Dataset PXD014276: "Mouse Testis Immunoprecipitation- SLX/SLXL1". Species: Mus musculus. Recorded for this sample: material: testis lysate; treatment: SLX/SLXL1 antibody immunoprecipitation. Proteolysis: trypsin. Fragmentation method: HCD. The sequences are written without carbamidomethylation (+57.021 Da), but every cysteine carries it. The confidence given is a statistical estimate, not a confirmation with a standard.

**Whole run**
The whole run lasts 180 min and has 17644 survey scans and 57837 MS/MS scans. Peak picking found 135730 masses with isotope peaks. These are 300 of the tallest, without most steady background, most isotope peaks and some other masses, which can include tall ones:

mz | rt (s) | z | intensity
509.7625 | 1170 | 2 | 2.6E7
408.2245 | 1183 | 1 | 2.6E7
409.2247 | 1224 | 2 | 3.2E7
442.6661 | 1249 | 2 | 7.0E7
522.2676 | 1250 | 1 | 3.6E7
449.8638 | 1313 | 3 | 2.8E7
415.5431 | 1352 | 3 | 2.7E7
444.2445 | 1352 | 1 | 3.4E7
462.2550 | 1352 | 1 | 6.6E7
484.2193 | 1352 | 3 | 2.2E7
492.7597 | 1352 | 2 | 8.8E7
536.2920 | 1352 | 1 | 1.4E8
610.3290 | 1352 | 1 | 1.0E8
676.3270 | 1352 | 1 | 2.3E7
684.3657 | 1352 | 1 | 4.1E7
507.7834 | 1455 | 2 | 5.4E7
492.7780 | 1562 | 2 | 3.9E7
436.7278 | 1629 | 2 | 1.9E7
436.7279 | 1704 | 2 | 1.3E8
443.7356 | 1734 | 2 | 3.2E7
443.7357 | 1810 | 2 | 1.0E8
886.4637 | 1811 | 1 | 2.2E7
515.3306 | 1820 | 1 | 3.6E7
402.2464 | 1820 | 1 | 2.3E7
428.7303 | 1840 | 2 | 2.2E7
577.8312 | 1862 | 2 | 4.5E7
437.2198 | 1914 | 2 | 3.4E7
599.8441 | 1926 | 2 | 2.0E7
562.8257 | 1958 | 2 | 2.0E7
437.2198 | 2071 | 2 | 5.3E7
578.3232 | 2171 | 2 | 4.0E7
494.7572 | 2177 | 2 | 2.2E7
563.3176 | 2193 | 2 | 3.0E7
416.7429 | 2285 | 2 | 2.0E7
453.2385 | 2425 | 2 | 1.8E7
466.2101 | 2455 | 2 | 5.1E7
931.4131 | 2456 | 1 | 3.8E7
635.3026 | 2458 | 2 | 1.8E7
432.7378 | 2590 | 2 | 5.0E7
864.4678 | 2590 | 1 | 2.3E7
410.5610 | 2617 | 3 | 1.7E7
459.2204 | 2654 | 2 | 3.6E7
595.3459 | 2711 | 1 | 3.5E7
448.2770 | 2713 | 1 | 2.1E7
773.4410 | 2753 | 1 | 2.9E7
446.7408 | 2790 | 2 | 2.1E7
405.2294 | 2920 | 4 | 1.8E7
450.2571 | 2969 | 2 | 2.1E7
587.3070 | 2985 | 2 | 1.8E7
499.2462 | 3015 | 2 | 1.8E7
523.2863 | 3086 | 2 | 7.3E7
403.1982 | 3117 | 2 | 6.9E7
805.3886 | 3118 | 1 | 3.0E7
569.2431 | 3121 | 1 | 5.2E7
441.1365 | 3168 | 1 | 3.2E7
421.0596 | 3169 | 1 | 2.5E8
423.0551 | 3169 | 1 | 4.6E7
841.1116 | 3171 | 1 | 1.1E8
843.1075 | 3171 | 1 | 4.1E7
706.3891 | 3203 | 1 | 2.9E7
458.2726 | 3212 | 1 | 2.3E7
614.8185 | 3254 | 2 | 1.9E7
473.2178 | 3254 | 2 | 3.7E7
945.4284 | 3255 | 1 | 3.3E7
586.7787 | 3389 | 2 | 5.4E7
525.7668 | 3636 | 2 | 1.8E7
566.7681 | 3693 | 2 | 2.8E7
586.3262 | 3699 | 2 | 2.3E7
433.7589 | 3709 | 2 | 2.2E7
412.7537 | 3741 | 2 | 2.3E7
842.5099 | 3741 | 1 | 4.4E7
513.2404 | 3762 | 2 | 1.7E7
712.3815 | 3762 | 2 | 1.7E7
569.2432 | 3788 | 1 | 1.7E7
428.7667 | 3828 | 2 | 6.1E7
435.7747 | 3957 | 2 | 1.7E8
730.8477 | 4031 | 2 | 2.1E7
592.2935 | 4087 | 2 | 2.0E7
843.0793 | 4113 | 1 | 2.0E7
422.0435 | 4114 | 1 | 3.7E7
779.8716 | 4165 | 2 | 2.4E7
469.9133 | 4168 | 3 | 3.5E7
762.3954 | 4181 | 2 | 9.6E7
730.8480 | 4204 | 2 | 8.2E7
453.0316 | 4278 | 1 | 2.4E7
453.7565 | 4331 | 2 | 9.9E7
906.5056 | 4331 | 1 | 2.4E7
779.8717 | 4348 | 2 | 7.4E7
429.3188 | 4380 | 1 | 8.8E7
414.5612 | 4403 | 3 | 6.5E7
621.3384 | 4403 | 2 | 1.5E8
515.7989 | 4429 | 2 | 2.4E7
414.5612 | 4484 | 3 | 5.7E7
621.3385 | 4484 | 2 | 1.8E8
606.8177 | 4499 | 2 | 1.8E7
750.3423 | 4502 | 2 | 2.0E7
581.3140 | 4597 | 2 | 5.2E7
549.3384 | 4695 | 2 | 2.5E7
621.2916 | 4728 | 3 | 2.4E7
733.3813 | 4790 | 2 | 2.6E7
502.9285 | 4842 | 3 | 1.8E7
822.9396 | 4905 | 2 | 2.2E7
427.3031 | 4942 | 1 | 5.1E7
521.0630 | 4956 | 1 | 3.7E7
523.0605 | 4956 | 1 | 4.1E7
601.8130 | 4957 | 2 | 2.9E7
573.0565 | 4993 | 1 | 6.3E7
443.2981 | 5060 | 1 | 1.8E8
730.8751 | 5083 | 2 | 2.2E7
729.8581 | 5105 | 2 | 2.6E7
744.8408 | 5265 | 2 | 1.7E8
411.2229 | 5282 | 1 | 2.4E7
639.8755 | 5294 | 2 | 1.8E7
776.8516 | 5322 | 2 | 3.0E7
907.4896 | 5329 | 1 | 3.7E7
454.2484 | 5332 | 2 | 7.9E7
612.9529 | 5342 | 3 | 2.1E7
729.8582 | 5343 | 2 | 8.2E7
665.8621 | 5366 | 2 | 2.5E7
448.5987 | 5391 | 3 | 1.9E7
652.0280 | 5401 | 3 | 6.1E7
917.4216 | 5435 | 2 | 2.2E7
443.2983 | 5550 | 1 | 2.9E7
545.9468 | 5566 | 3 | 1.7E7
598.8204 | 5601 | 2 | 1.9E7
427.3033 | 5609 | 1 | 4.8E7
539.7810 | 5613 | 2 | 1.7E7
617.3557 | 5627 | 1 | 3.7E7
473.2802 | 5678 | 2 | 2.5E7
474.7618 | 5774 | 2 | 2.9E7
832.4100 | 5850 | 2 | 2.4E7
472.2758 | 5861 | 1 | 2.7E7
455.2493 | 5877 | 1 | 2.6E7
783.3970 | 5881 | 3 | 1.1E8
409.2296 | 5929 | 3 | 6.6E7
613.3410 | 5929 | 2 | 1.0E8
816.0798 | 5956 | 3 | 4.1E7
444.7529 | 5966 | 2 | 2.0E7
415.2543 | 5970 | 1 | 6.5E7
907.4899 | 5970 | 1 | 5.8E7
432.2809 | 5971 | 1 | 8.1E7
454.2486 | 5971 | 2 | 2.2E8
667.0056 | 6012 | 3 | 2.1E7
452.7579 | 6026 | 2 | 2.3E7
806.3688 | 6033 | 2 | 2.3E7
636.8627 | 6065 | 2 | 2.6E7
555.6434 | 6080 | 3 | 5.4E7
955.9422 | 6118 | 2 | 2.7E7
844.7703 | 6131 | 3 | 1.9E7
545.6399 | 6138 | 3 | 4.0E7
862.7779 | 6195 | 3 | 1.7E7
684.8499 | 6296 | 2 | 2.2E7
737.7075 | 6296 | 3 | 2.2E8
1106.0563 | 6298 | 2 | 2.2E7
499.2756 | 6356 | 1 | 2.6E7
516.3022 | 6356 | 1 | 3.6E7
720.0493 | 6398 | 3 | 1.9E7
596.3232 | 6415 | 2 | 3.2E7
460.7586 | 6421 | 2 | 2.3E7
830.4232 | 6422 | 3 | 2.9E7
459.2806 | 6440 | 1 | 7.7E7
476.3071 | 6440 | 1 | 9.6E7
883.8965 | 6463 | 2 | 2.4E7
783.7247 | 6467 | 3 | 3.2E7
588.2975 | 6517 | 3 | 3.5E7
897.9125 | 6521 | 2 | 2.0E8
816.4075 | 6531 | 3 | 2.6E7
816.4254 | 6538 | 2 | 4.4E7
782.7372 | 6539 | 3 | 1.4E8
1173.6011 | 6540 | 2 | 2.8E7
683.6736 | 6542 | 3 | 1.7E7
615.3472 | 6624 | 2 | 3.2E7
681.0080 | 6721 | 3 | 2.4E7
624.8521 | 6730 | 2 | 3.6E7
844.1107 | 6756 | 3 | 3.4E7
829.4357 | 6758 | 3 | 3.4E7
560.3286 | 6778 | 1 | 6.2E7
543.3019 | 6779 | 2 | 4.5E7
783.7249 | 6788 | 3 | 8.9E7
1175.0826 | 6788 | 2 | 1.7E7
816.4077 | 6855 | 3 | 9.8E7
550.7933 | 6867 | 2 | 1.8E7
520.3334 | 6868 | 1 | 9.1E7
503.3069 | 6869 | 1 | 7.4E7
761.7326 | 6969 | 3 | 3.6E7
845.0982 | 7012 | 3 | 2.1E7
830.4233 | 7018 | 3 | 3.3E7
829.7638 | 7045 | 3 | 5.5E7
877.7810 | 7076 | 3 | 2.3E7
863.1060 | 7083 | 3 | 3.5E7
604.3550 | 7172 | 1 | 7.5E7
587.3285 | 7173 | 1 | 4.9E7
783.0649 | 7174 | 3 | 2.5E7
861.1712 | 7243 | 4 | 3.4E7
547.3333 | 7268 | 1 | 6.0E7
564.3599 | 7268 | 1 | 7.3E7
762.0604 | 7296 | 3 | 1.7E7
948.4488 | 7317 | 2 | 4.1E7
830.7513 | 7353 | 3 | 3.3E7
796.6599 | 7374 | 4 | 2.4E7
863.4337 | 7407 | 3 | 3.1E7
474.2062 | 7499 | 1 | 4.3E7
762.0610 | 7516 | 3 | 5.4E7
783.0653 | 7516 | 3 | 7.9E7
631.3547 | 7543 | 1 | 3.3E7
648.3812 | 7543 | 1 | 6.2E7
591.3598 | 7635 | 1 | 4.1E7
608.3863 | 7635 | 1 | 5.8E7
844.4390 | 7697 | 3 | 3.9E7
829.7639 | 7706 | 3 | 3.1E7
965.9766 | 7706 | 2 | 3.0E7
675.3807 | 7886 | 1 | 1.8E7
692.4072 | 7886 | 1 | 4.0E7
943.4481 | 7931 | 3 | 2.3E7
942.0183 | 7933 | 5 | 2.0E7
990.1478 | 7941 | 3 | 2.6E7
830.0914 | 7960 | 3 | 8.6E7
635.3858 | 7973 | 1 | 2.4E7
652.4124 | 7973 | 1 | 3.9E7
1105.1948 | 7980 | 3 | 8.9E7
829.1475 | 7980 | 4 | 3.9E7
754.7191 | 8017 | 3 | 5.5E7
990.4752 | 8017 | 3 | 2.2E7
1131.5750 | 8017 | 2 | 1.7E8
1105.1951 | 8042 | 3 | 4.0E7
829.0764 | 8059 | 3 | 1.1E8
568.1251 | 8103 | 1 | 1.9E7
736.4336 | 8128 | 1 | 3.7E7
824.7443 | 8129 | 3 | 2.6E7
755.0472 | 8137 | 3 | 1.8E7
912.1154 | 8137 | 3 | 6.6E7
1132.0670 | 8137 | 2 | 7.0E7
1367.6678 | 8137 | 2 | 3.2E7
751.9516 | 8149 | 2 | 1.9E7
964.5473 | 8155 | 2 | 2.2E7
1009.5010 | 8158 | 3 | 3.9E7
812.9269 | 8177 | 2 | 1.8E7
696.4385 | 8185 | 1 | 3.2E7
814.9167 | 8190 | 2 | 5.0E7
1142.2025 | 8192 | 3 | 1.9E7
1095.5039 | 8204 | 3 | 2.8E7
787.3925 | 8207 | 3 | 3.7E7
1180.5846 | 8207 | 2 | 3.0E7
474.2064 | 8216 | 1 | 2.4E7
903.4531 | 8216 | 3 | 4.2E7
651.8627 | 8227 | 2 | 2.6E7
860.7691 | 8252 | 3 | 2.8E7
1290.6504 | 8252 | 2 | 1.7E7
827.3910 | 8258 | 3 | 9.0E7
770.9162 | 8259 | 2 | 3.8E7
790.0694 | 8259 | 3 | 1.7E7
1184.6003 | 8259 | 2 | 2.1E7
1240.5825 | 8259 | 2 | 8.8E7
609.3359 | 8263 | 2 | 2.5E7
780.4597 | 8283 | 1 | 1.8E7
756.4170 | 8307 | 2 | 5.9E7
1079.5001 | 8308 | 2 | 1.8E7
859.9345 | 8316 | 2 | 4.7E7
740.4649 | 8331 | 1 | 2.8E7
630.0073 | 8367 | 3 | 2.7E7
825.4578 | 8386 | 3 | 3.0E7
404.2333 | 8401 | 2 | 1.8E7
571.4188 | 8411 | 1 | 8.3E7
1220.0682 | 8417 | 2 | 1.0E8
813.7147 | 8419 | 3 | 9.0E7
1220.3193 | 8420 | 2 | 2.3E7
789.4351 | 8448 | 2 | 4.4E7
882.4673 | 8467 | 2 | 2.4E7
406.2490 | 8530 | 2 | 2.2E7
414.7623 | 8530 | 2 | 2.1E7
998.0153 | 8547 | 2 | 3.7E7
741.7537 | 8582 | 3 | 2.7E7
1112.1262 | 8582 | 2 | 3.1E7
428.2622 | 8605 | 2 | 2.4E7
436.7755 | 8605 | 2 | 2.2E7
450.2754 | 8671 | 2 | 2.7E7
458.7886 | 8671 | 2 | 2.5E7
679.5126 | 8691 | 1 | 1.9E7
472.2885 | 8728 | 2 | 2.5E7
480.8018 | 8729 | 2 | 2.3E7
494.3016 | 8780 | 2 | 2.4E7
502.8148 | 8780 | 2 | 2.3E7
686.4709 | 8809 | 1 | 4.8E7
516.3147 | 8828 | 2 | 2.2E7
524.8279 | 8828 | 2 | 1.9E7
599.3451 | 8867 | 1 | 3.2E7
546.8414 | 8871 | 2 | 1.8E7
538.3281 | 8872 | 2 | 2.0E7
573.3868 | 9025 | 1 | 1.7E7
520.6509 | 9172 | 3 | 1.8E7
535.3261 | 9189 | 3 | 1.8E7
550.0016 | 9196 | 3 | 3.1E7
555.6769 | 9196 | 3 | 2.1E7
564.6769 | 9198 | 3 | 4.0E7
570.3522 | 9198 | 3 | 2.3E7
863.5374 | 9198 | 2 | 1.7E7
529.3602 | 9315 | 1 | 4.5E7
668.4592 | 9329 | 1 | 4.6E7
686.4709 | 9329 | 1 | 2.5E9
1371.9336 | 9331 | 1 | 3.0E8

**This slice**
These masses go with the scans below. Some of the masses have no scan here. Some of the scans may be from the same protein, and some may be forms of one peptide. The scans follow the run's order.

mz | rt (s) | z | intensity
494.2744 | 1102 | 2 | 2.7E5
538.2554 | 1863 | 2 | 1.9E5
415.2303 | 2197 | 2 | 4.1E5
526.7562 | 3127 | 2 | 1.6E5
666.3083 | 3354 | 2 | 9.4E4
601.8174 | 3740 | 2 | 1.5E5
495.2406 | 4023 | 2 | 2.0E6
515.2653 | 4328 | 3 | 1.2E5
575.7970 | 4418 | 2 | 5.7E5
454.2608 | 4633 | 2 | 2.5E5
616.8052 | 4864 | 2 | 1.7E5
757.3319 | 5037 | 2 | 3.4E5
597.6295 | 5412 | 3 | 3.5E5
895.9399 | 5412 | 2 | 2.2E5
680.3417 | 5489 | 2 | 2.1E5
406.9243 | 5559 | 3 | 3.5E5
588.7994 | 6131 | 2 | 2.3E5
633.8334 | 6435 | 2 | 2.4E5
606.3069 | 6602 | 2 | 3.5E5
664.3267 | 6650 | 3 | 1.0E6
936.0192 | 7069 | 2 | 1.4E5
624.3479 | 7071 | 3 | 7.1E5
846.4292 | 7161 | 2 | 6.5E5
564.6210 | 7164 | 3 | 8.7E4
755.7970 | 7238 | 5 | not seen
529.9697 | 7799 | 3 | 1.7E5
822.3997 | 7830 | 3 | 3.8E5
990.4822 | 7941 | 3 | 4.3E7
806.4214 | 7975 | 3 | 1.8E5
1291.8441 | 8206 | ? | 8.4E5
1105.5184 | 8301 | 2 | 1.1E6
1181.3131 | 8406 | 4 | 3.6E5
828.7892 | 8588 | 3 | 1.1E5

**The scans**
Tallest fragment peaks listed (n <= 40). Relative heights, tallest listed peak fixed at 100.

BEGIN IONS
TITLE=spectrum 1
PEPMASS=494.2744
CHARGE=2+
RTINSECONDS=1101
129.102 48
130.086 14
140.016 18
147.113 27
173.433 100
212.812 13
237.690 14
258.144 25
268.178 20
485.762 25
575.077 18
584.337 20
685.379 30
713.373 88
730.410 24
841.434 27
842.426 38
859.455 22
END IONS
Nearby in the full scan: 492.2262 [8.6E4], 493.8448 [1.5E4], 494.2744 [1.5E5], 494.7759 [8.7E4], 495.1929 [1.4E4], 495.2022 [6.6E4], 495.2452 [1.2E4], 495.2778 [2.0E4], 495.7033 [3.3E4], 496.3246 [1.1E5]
Rank 1: KRPAMEQK
Chance of being right: 98%
Protein: TBC1 domain family, member 19 (Tbc1d19, Q8VDV7)
Peak labels:
y1-H2O 129.102
y1-NH3 130.086
y1 147.113
y2-NH3 258.144
b2-NH3 268.178
prec-NH3++ 485.762
b5 584.337
a6 685.379
b6 713.373
b7 841.434
y7-NH3 842.426
y7 859.455

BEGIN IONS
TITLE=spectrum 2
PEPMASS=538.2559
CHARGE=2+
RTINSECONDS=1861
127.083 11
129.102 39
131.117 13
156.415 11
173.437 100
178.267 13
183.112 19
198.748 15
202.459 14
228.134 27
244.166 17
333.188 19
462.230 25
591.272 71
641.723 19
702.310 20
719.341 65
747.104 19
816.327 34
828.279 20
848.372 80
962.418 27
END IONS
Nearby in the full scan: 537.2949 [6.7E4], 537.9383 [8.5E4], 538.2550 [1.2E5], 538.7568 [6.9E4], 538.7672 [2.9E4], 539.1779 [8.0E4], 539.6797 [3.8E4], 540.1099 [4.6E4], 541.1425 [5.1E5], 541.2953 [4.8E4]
Rank 1: LNEQEETGR
Chance of being right: 99%
Protein: Cilia- and flagella-associated protein 57 (Cfap57, Q9D180)
Peak labels:
b2 228.134
y3 333.188
y4 462.230
y5 591.272
y6-NH3 702.310
y7 848.372
y8 962.418

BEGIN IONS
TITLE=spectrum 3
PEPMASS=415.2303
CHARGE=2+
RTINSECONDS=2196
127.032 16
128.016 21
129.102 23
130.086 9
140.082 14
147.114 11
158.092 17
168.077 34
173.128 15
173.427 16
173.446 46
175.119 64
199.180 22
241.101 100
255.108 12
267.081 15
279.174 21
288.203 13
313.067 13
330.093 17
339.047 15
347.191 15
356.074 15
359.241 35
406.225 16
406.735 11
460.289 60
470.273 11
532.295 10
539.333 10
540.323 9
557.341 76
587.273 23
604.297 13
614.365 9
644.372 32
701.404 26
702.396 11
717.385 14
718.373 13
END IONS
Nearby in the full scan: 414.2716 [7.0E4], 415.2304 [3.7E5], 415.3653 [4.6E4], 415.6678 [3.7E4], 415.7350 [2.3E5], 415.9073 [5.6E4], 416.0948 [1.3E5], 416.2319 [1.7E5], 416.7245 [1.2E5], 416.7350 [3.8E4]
Rank 1: QGSPTALR
Chance of being right: 99%
Protein: TBC1 domain family, member 19 (Tbc1d19, Q8VDV7)
Peak labels:
a2 158.092
b2-H2O 168.077
y1 175.119
b3-H2O 255.108
y5++ 279.174
y2 288.203
y3 359.241
prec-H2O++ 406.225
y4 460.289
y5-H2O 539.333
y5 557.341
y6 644.372

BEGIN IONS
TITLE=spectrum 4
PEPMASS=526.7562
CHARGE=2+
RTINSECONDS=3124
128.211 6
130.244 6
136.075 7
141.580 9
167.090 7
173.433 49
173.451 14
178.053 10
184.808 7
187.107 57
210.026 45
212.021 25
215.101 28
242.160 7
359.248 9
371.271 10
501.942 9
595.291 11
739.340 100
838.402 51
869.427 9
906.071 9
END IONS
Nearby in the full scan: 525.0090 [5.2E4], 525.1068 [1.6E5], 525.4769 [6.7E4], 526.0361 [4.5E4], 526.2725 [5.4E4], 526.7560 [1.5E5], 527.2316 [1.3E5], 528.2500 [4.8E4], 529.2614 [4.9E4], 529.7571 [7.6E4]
Rank 1: DVVGSTSTMR
Chance of being right: 90%
Protein: Cilia- and flagella-associated protein 57 (Cfap57, Q9D180)
Peak labels:
a2 187.107
b2 215.101
y5 595.291
y7 739.340
y8 838.402

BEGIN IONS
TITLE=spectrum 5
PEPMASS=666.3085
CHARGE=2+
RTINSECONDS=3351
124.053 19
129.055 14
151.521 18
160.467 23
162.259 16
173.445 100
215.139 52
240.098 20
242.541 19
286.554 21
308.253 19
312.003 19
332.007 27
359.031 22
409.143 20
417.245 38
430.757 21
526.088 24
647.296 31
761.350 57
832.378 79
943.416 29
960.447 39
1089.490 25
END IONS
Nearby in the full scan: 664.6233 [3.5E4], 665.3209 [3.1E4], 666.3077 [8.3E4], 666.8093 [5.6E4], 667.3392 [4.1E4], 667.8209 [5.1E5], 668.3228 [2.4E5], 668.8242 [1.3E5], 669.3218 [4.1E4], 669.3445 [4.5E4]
Rank 1: ELEQANDDLER
Chance of being right: 99%
Protein: Nuclear distribution protein nudE homolog 1 (Nde1, Q9CZA6) (or a close relative)
Peak labels:
a2 215.139
y3 417.245
y5 647.296
y6 761.350
y7 832.378
y8-NH3 943.416
y8 960.447
y9 1089.490

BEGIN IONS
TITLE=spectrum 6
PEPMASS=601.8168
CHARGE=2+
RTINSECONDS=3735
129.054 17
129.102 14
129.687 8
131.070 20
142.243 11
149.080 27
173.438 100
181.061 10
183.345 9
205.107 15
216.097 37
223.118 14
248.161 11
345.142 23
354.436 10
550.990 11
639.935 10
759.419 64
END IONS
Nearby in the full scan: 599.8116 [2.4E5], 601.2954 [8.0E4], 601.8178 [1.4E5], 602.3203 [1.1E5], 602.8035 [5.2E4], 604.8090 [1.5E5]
Rank 1: SQEVPESVISK
Chance of being right: 90%
Protein: Cilia- and flagella-associated protein 57 (Cfap57, Q9D180)
Peak labels:
y1-H2O 129.102
b2 216.097
b3 345.142
y7 759.419

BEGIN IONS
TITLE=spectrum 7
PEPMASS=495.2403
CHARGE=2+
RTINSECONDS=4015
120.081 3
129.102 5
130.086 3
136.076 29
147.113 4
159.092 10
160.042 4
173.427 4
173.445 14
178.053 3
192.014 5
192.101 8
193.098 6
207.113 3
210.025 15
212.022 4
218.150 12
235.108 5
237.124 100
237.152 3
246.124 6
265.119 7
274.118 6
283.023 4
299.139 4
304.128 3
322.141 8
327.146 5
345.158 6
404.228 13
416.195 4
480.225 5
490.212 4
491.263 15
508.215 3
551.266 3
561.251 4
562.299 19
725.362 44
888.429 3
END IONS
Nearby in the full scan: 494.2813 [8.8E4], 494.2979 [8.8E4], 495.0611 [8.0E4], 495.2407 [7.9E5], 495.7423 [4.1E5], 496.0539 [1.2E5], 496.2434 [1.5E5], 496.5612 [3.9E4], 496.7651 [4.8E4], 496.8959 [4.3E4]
Rank 1: TPM[+15.9949]PGSGQAK
Chance of being right: 40%
Protein: Nuclear distribution protein nudE homolog 1 (Nde1, Q9CZA6), if the peptide is right
Peak labels:
y1-H2O 129.102
y1-NH3 130.086
y1 147.113
y2 218.150
y5-NH3++ 237.124
y9 888.429

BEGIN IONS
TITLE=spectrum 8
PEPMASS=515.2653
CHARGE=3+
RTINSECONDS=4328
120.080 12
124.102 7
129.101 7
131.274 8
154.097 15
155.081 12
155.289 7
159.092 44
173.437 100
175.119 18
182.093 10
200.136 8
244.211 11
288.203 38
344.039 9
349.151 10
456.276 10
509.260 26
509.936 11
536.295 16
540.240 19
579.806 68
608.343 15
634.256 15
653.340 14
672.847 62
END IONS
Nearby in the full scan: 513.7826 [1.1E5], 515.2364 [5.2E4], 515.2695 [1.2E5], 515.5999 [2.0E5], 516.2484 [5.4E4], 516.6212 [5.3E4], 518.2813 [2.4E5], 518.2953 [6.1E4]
Rank 1: QAWSCLQRPEIR
Chance of being right: 99%
Protein: TBC1 domain family, member 19 (Tbc1d19, Q8VDV7)
Peak labels:
W immonium 159.092
y1 175.119
b2-H2O 182.093
y2 288.203
y7++ 456.276
prec-H2O+++ 509.260
y8++ 536.295
y9++ 579.806
y10++ 672.847

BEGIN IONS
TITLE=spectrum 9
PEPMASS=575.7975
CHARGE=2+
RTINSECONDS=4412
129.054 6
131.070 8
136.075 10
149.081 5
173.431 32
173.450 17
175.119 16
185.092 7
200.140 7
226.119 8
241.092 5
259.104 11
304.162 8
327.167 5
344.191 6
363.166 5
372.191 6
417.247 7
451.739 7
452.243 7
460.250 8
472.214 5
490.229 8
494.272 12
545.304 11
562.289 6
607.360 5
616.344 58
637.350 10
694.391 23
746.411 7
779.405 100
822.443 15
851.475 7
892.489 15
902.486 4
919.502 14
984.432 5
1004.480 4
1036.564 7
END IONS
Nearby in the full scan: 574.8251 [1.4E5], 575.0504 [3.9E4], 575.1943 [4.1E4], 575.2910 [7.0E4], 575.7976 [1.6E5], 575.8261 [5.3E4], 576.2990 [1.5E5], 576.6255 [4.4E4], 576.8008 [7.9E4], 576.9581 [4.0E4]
Rank 1: GSNLYAQLER
Chance of being right: 99%
Protein: TBC1 domain family, member 19 (Tbc1d19, Q8VDV7)
Peak labels:
Y immonium 136.075
y1 175.119
b3-H2O 241.092
b3 259.104
y2 304.162
a4 344.191
YAQ internal 363.166
b4 372.191
y3 417.247
y4 545.304
y5 616.344
y6 779.405
y7 892.489

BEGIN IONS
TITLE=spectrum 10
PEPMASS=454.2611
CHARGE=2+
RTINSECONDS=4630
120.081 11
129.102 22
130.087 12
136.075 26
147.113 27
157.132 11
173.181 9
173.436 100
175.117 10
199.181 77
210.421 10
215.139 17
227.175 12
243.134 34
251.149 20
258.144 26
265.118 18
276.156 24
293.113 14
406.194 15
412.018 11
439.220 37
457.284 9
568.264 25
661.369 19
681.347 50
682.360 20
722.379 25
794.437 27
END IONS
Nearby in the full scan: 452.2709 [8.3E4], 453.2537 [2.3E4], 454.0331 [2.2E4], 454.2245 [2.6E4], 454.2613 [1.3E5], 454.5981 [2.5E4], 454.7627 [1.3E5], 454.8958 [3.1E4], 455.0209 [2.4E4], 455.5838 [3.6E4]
Rank 1: LLLEYEK
Chance of being right: 99%
Protein: Cilia- and flagella-associated protein 57 (Cfap57, Q9D180)
Peak labels:
y1-H2O 129.102
y1-NH3 130.087
Y immonium 136.075
y1 147.113
a2 199.181
LE-CO internal 215.139
b2 227.175
LE internal 243.134
y2-H2O 258.144
EY-CO internal 265.118
y2 276.156
EY internal 293.113
y3 439.220
y4 568.264
y5 681.347
y6 794.437

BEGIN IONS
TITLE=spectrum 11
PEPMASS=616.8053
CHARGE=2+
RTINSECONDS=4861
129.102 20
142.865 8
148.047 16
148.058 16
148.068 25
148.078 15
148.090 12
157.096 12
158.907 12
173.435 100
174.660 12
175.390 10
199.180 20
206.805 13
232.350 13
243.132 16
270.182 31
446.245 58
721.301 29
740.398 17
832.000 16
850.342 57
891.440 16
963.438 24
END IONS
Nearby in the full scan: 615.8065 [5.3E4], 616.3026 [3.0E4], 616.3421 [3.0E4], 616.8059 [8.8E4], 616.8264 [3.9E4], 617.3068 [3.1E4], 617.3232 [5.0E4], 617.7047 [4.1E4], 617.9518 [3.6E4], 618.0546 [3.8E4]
Rank 1: GVLIECDPAMK
Chance of being right: 99%
Protein: General transcription factor IIH subunit 5 (Gtf2h5, Q8K2X8)
Peak labels:
a2 129.102
b2 157.096
IE internal 243.132
b3 270.182
y4 446.245
y6 721.301
y7 850.342
y8 963.438

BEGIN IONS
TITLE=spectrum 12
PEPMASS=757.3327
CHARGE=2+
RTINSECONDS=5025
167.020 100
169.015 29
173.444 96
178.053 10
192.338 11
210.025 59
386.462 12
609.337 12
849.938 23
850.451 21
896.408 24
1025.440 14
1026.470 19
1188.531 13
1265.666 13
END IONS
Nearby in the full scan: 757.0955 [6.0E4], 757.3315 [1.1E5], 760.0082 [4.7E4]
Rank 1: NPNYEN[+0.9840]GDSLSFR
Chance of being right: 85%
Protein: TBC1 domain family, member 19 (Tbc1d19, Q8VDV7)
Peak labels:
y5 609.337
y8 896.408
y9 1025.440
y10 1188.531

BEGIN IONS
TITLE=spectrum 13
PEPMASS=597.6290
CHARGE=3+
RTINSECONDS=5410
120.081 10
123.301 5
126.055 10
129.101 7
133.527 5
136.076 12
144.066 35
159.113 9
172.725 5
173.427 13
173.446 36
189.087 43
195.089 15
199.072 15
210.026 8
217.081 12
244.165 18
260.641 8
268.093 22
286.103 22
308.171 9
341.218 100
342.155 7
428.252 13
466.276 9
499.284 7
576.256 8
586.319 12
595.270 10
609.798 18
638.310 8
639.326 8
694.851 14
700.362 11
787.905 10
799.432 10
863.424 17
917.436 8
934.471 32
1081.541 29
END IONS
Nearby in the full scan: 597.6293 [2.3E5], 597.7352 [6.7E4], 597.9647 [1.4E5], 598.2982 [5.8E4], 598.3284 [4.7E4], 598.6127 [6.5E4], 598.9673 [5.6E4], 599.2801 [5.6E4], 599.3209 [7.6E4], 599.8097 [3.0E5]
Rank 1: DTSVLGHFAYNSASPPK
Chance of being right: 99%
Protein: TBC1 domain family, member 19 (Tbc1d19, Q8VDV7)
Peak labels:
F immonium 120.081
y1-H2O 129.101
Y immonium 136.076
a2 189.087
GH internal 195.089
b2-H2O 199.072
b2 217.081
y2 244.165
b3-H2O 286.103
LGH internal 308.171
y3 341.218
GHF internal 342.155
y4 428.252
y5 499.284
y6 586.319
y11++ 609.798
y12++ 638.310
y13++ 694.851
y7 700.362
y15++ 787.905
y8 863.424
y9-NH3 917.436
y9 934.471
y10 1081.541

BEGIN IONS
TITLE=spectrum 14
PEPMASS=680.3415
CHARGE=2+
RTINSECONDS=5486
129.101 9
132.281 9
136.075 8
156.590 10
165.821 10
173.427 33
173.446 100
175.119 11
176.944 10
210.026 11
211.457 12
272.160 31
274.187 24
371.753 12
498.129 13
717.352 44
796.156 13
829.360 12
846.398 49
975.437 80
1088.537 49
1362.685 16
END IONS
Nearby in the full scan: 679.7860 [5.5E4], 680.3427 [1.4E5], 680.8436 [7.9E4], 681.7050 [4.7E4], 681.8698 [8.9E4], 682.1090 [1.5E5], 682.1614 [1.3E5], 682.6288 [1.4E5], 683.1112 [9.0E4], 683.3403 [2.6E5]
Rank 1: TGLLEEAQEDVR
Chance of being right: 99%
Protein: Cilia- and flagella-associated protein 57 (Cfap57, Q9D180)
Peak labels:
y1 175.119
b3 272.160
y2 274.187
y6 717.352
y7-NH3 829.360
y7 846.398
y8 975.437

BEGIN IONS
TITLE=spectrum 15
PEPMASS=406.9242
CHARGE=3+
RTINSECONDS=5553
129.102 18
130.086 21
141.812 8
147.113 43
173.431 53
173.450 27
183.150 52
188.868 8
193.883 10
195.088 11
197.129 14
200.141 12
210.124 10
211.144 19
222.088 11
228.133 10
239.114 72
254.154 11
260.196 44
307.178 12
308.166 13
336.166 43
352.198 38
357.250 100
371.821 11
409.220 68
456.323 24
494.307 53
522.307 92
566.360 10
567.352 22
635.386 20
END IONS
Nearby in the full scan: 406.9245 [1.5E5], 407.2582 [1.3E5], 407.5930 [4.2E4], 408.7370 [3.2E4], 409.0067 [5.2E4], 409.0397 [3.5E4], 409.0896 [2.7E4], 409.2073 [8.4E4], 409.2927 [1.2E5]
Rank 1: THLGLIQVPLK
Chance of being right: 99%
Protein: TBC1 domain family, member 19 (Tbc1d19, Q8VDV7)
Peak labels:
y1-H2O 129.102
y1-NH3 130.086
y1 147.113
PL-CO internal 183.150
VP internal 197.129
QV-CO internal 200.141
PL internal 211.144
QV internal 228.133
b2 239.114
y2 260.196
b3 352.198
y3 357.250
b4 409.220
y4 456.323
a5 494.307
b5 522.307
y5-NH3 567.352
b6 635.386

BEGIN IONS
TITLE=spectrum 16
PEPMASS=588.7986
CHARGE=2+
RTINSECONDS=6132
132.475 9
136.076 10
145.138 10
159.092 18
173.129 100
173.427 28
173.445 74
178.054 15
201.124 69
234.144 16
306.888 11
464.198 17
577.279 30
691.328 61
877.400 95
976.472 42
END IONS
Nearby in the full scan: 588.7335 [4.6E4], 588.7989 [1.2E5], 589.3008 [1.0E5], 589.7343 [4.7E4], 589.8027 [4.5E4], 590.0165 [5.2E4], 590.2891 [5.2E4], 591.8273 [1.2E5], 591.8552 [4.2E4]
Rank 1: SLVWNLDDSK
Chance of being right: 99%
Protein: Cilia- and flagella-associated protein 57 (Cfap57, Q9D180)
Peak labels:
W immonium 159.092
a2 173.129
b2 201.124
y2 234.144
y4 464.198
y5 577.279
y6 691.328
y7 877.400
y8 976.472

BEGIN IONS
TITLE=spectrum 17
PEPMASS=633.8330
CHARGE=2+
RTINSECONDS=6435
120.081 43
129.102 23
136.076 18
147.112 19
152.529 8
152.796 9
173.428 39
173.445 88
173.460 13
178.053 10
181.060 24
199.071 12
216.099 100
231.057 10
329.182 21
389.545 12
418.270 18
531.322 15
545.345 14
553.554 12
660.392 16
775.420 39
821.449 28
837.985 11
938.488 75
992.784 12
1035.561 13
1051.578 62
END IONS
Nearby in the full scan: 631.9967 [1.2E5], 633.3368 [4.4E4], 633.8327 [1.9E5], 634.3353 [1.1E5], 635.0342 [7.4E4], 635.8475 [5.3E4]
Rank 1: SQIYDLESALK
Chance of being right: 99%
Protein: Cilia- and flagella-associated protein 57 (Cfap57, Q9D180)
Peak labels:
y1-H2O 129.102
Y immonium 136.076
y1 147.112
b2-NH3 199.071
b2 216.099
b3 329.182
y4 418.270
y6 660.392
y7 775.420
y8 938.488
y9 1051.578

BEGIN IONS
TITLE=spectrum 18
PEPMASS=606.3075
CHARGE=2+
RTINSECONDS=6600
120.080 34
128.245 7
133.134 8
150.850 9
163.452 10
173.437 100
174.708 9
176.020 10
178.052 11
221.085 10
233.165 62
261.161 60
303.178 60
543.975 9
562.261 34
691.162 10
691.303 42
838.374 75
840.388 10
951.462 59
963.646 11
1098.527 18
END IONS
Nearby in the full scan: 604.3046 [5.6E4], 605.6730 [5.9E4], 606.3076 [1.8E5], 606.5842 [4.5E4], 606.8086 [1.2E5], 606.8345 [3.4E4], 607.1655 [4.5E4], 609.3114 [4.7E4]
Rank 1: LFLFESGDQR
Chance of being right: 99%
Protein: Cilia- and flagella-associated protein 57 (Cfap57, Q9D180)
Peak labels:
F immonium 120.080
a2 233.165
b2 261.161
y2 303.178
y5 562.261
y6 691.303
y7 838.374
y8 951.462
y9 1098.527

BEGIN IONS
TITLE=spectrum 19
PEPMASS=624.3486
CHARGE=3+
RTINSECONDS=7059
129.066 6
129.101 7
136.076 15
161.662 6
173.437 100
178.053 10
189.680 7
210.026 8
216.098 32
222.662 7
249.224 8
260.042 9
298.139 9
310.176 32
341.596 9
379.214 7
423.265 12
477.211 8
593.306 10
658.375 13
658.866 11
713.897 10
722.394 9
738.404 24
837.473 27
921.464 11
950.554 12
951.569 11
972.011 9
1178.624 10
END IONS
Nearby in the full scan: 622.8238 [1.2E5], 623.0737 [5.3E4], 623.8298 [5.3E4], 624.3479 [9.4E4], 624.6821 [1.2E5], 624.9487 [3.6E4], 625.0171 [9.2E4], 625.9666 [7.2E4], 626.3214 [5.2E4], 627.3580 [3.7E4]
Rank 1: TNVIQHDLLVDSLIYK
Chance of being right: 99%
Protein: TBC1 domain family, member 19 (Tbc1d19, Q8VDV7)
Peak labels:
y1-H2O 129.101
Y immonium 136.076
b2 216.098
b3-NH3 298.139
y2 310.176
y3 423.265
y11++ 658.375
y12++ 722.394
y6 738.404
y7 837.473
b8 921.464
y8 950.554

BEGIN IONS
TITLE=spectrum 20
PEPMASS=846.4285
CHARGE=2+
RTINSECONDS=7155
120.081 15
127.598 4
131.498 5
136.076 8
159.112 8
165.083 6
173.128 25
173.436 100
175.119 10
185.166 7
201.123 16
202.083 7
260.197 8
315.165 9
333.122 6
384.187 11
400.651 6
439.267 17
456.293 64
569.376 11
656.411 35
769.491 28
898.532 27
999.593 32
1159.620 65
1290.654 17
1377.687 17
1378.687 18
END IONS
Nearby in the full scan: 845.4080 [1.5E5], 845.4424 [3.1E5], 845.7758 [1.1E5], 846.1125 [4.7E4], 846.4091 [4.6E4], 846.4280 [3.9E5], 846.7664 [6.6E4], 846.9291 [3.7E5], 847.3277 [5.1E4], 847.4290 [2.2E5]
Rank 1: SLNSMCTELSIPLAR
Chance of being right: 99%
Protein: TBC1 domain family, member 19 (Tbc1d19, Q8VDV7)
Peak labels:
a2 173.128
y1 175.119
b2 201.123
NS internal 202.083
b3 315.165
NSM internal 333.122
b4-H2O 384.187
y4-NH3 439.267
y4 456.293
y5 569.376
y6 656.411
y7 769.491
y8 898.532
y9 999.593
y10 1159.620
y11 1290.654
y12 1377.687
y12 isotope 1378.687

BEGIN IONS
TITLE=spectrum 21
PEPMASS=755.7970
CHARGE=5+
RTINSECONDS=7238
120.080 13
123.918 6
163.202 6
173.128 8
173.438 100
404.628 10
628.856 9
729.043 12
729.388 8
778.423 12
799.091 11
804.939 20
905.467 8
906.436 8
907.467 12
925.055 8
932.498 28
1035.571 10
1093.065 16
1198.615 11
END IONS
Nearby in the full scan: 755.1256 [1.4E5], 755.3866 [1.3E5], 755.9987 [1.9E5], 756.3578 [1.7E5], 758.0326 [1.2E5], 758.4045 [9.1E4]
Rank 1: LQNAVYSELNVFPLPSHPSAPPEHLKEPLVYMR at M+2
Chance of being right: 50%
Close rivals: LQN[+0.9840]AVYSELNVFPLPSHPSAPPEHLKEPLVYMR at M+1 (prob. 5%)
Deamidation and a 13C precursor both add about 1 Da.
Protein: TBC1 domain family, member 19 (Tbc1d19, Q8VDV7), if the peptide is right
Peak labels, assuming the first:
F immonium 120.080
y19+++ 729.043
y6 778.423
y21+++ 799.091
y13++ 804.939
y7 907.467
y16++ 932.498
y8 1035.571
y19++ 1093.065

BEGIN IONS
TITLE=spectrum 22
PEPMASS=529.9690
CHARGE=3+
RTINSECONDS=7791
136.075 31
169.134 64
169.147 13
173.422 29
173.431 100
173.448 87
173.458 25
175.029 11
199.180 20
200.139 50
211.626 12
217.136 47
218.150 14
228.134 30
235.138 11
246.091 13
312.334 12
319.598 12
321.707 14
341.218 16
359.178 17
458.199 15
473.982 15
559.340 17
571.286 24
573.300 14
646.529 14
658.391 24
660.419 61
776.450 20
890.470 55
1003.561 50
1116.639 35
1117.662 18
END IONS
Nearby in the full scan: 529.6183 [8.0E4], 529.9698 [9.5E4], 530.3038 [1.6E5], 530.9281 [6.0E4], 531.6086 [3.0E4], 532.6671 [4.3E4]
Rank 1: LMNLLIDDIRPFK
Chance of being right: 90%
Protein: Cilia- and flagella-associated protein 57 (Cfap57, Q9D180)
Peak labels:
a2 217.136
NLL internal 341.218
b3 359.178
y5 660.419
y7 890.470
y8 1003.561
y9 1116.639

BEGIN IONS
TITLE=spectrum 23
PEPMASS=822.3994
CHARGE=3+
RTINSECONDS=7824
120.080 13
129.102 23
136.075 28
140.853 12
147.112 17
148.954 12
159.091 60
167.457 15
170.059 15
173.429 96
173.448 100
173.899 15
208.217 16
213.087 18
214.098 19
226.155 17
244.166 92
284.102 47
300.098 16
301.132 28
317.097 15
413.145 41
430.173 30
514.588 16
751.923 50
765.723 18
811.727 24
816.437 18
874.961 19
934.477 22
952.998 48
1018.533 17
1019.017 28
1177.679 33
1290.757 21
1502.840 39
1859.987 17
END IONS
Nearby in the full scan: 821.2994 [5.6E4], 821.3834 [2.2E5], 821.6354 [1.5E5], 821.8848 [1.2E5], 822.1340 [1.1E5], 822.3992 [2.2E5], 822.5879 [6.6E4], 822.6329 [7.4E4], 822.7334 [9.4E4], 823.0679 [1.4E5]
Rank 1: WNEMGTDEPDLSLFRPVYAPK
Chance of being right: 90%
Protein: TBC1 domain family, member 19 (Tbc1d19, Q8VDV7)
Peak labels:
F immonium 120.080
y1-H2O 129.102
Y immonium 136.075
y1 147.112
W immonium 159.091
PD internal 213.087
y2-H2O 226.155
y2 244.166
b2-NH3 284.102
b2 301.132
b3-NH3 413.145
b3 430.173
y13++ 751.923
y14++ 816.437
y17++ 952.998
y10 1177.679
y11 1290.757
y13 1502.840

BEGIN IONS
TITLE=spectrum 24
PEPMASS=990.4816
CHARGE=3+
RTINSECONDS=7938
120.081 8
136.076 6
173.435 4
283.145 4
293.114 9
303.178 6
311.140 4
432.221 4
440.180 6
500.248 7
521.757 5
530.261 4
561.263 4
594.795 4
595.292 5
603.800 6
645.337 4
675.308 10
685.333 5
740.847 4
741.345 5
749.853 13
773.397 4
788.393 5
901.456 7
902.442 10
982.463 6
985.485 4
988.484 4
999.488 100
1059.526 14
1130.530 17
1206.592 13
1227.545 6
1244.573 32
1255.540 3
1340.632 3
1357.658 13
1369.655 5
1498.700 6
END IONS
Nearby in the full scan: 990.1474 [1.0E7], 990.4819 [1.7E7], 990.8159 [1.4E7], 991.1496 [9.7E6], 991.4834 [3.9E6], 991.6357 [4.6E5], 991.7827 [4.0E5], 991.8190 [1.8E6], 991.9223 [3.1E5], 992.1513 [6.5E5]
Rank 1: unidentified

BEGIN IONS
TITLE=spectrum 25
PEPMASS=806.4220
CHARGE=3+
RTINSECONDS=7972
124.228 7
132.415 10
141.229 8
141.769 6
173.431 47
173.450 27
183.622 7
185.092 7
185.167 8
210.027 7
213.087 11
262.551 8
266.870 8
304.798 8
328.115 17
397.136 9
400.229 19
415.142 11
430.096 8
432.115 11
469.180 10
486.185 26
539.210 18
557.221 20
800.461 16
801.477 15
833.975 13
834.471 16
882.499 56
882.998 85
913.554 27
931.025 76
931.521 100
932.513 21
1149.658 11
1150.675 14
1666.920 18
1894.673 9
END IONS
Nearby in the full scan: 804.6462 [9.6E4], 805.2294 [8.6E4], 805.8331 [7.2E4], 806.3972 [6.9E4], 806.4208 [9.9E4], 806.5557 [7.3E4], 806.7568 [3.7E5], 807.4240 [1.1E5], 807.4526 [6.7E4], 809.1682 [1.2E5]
Rank 1: SPDDAAPPPAYSVHVLSSLLPGAR
Chance of being right: 90%
Protein: Tesmin (Tesmin, Q9WTJ6)
Peak labels:
b2 185.092
PD internal 213.087
PDD internal 328.115
b4-H2O 397.136
y4 400.229
b4 415.142
b5 486.185
b6-H2O 539.210
b6 557.221
y8 800.461
y16++ 833.975
y16++ isotope 834.471
y17++ 882.499
y17++ isotope 882.998
y9 913.554
y18++ 931.025
y18++ isotope 931.521
y11 1149.658
y16 1666.920

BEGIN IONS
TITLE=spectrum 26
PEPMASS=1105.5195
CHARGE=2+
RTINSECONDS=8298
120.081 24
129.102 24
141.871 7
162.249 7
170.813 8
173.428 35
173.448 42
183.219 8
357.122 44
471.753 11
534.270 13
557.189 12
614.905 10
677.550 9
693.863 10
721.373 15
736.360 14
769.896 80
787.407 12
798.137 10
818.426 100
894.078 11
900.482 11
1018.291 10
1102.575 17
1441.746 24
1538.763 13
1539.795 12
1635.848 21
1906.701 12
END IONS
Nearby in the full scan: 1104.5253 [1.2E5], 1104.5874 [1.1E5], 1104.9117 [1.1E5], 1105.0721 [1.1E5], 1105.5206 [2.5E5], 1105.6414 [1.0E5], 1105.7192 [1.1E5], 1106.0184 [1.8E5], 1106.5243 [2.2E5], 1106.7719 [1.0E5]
Rank 1: [-17.0265]-QMNMSPPPGNAGPVIMSLEEK
Chance of being right: 90%
Protein: Polyadenylate-binding protein 2 (Pabpn1, Q8CCS6)
Peak labels:
y1-H2O 129.102
b3 357.122
PPPGNA internal 534.270
b5-H2O 557.189
y14++ 721.373
y6 736.360
y15++ 769.896
y16++ 818.426
y10 1102.575
y14 1441.746
y15 1538.763
y16 1635.848

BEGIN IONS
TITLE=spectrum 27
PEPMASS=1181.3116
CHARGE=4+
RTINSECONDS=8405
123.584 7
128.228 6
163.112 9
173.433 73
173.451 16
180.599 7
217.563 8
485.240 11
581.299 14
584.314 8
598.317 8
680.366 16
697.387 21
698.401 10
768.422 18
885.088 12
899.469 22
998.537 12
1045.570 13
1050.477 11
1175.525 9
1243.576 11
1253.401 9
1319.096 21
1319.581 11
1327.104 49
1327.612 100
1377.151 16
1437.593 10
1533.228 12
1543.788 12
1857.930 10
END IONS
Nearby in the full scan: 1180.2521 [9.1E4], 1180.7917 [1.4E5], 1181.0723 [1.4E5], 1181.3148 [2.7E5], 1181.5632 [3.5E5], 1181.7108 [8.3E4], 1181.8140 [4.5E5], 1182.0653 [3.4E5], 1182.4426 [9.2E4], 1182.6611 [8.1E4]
Rank 1: unknown

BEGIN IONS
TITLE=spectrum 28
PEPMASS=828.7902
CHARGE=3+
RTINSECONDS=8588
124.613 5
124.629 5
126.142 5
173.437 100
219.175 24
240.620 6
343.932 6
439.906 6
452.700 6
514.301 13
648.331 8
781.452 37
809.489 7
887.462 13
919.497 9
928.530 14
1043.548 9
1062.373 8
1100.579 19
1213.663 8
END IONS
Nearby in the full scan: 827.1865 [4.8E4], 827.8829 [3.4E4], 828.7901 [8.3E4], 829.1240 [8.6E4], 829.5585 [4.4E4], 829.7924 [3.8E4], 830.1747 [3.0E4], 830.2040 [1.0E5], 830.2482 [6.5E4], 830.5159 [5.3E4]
Rank 1: ALSPPPGAEVPAALLGDFPGLPELR
Chance of being right: 90%
Protein: Tesmin (Tesmin, Q9WTJ6)
Peak labels:
y4 514.301
b10 919.497
y8 928.530
y9 1043.548
y10 1100.579
y11 1213.663

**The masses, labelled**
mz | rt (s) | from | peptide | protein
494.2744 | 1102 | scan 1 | KRPAMEQK | Tbc1d19
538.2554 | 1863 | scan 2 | LNEQEETGR | Cfap57
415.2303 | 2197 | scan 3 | QGSPTALR | Tbc1d19
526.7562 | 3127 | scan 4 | DVVGSTSTMR | Cfap57
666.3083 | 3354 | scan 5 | ELEQANDDLER | Nde1 (or a close relative)
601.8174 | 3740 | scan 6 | SQEVPESVISK | Cfap57
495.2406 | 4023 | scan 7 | TPM[+15.9949]PGSGQAK (only a guess) | Nde1, if the peptide is right
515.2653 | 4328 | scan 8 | QAWSCLQRPEIR | Tbc1d19
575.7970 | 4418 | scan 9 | GSNLYAQLER | Tbc1d19
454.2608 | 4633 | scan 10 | LLLEYEK | Cfap57
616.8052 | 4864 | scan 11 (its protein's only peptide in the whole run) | GVLIECDPAMK | Gtf2h5 (rests on one peptide)
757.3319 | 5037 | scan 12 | NPNYEN[+0.9840]GDSLSFR | Tbc1d19
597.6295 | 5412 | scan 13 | DTSVLGHFAYNSASPPK | Tbc1d19
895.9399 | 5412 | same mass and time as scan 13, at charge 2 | DTSVLGHFAYNSASPPK | Tbc1d19
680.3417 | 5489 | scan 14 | TGLLEEAQEDVR | Cfap57
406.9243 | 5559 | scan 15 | THLGLIQVPLK | Tbc1d19
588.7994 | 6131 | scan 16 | SLVWNLDDSK | Cfap57
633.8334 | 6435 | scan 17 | SQIYDLESALK | Cfap57
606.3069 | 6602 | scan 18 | LFLFESGDQR | Cfap57
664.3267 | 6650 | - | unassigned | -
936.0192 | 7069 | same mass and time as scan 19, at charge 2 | TNVIQHDLLVDSLIYK | Tbc1d19
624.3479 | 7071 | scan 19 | TNVIQHDLLVDSLIYK | Tbc1d19
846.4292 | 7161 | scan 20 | SLNSMCTELSIPLAR | Tbc1d19
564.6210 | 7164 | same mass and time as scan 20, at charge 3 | SLNSMCTELSIPLAR | Tbc1d19
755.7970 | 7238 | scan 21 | LQNAVYSELNVFPLPSHPSAPPEHLKEPLVYMR at M+2 (only a guess) | Tbc1d19, if the peptide is right
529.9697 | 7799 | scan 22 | LMNLLIDDIRPFK | Cfap57
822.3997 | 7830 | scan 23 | WNEMGTDEPDLSLFRPVYAPK | Tbc1d19
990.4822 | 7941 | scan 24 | unassigned | -
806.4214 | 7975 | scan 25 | SPDDAAPPPAYSVHVLSSLLPGAR | Tesmin
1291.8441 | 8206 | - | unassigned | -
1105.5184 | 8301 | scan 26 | [-17.0265]-QMNMSPPPGNAGPVIMSLEEK | Pabpn1
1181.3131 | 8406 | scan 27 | unassigned | -
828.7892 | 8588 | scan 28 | ALSPPPGAEVPAALLGDFPGLPELR | Tesmin

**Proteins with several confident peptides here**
- Scans 1, 3, 8, 9, 12, 13, 15, 19, 20 and 23: 10 peptides of TBC1 domain family, member 19 (Tbc1d19, Q8VDV7). These scans cover residues 21-42, 108-130, 136-156, 167-190, 250-257, 282-297 and 326-342 of its 526 residues. Scan 21 may belong here too.
- Scans 2, 4, 6, 10, 14, 16, 17, 18 and 22: 9 peptides of Cilia- and flagella-associated protein 57 (Cfap57, Q9D180). These scans cover residues 220-229, 454-466, 516-525, 787-793, 838-849, 1155-1165 and 1172-1201 of its 1249 residues.
- Scans 25 and 28: 2 peptides of Tesmin (Tesmin, Q9WTJ6). These scans cover residues 65-113 of its 475 residues.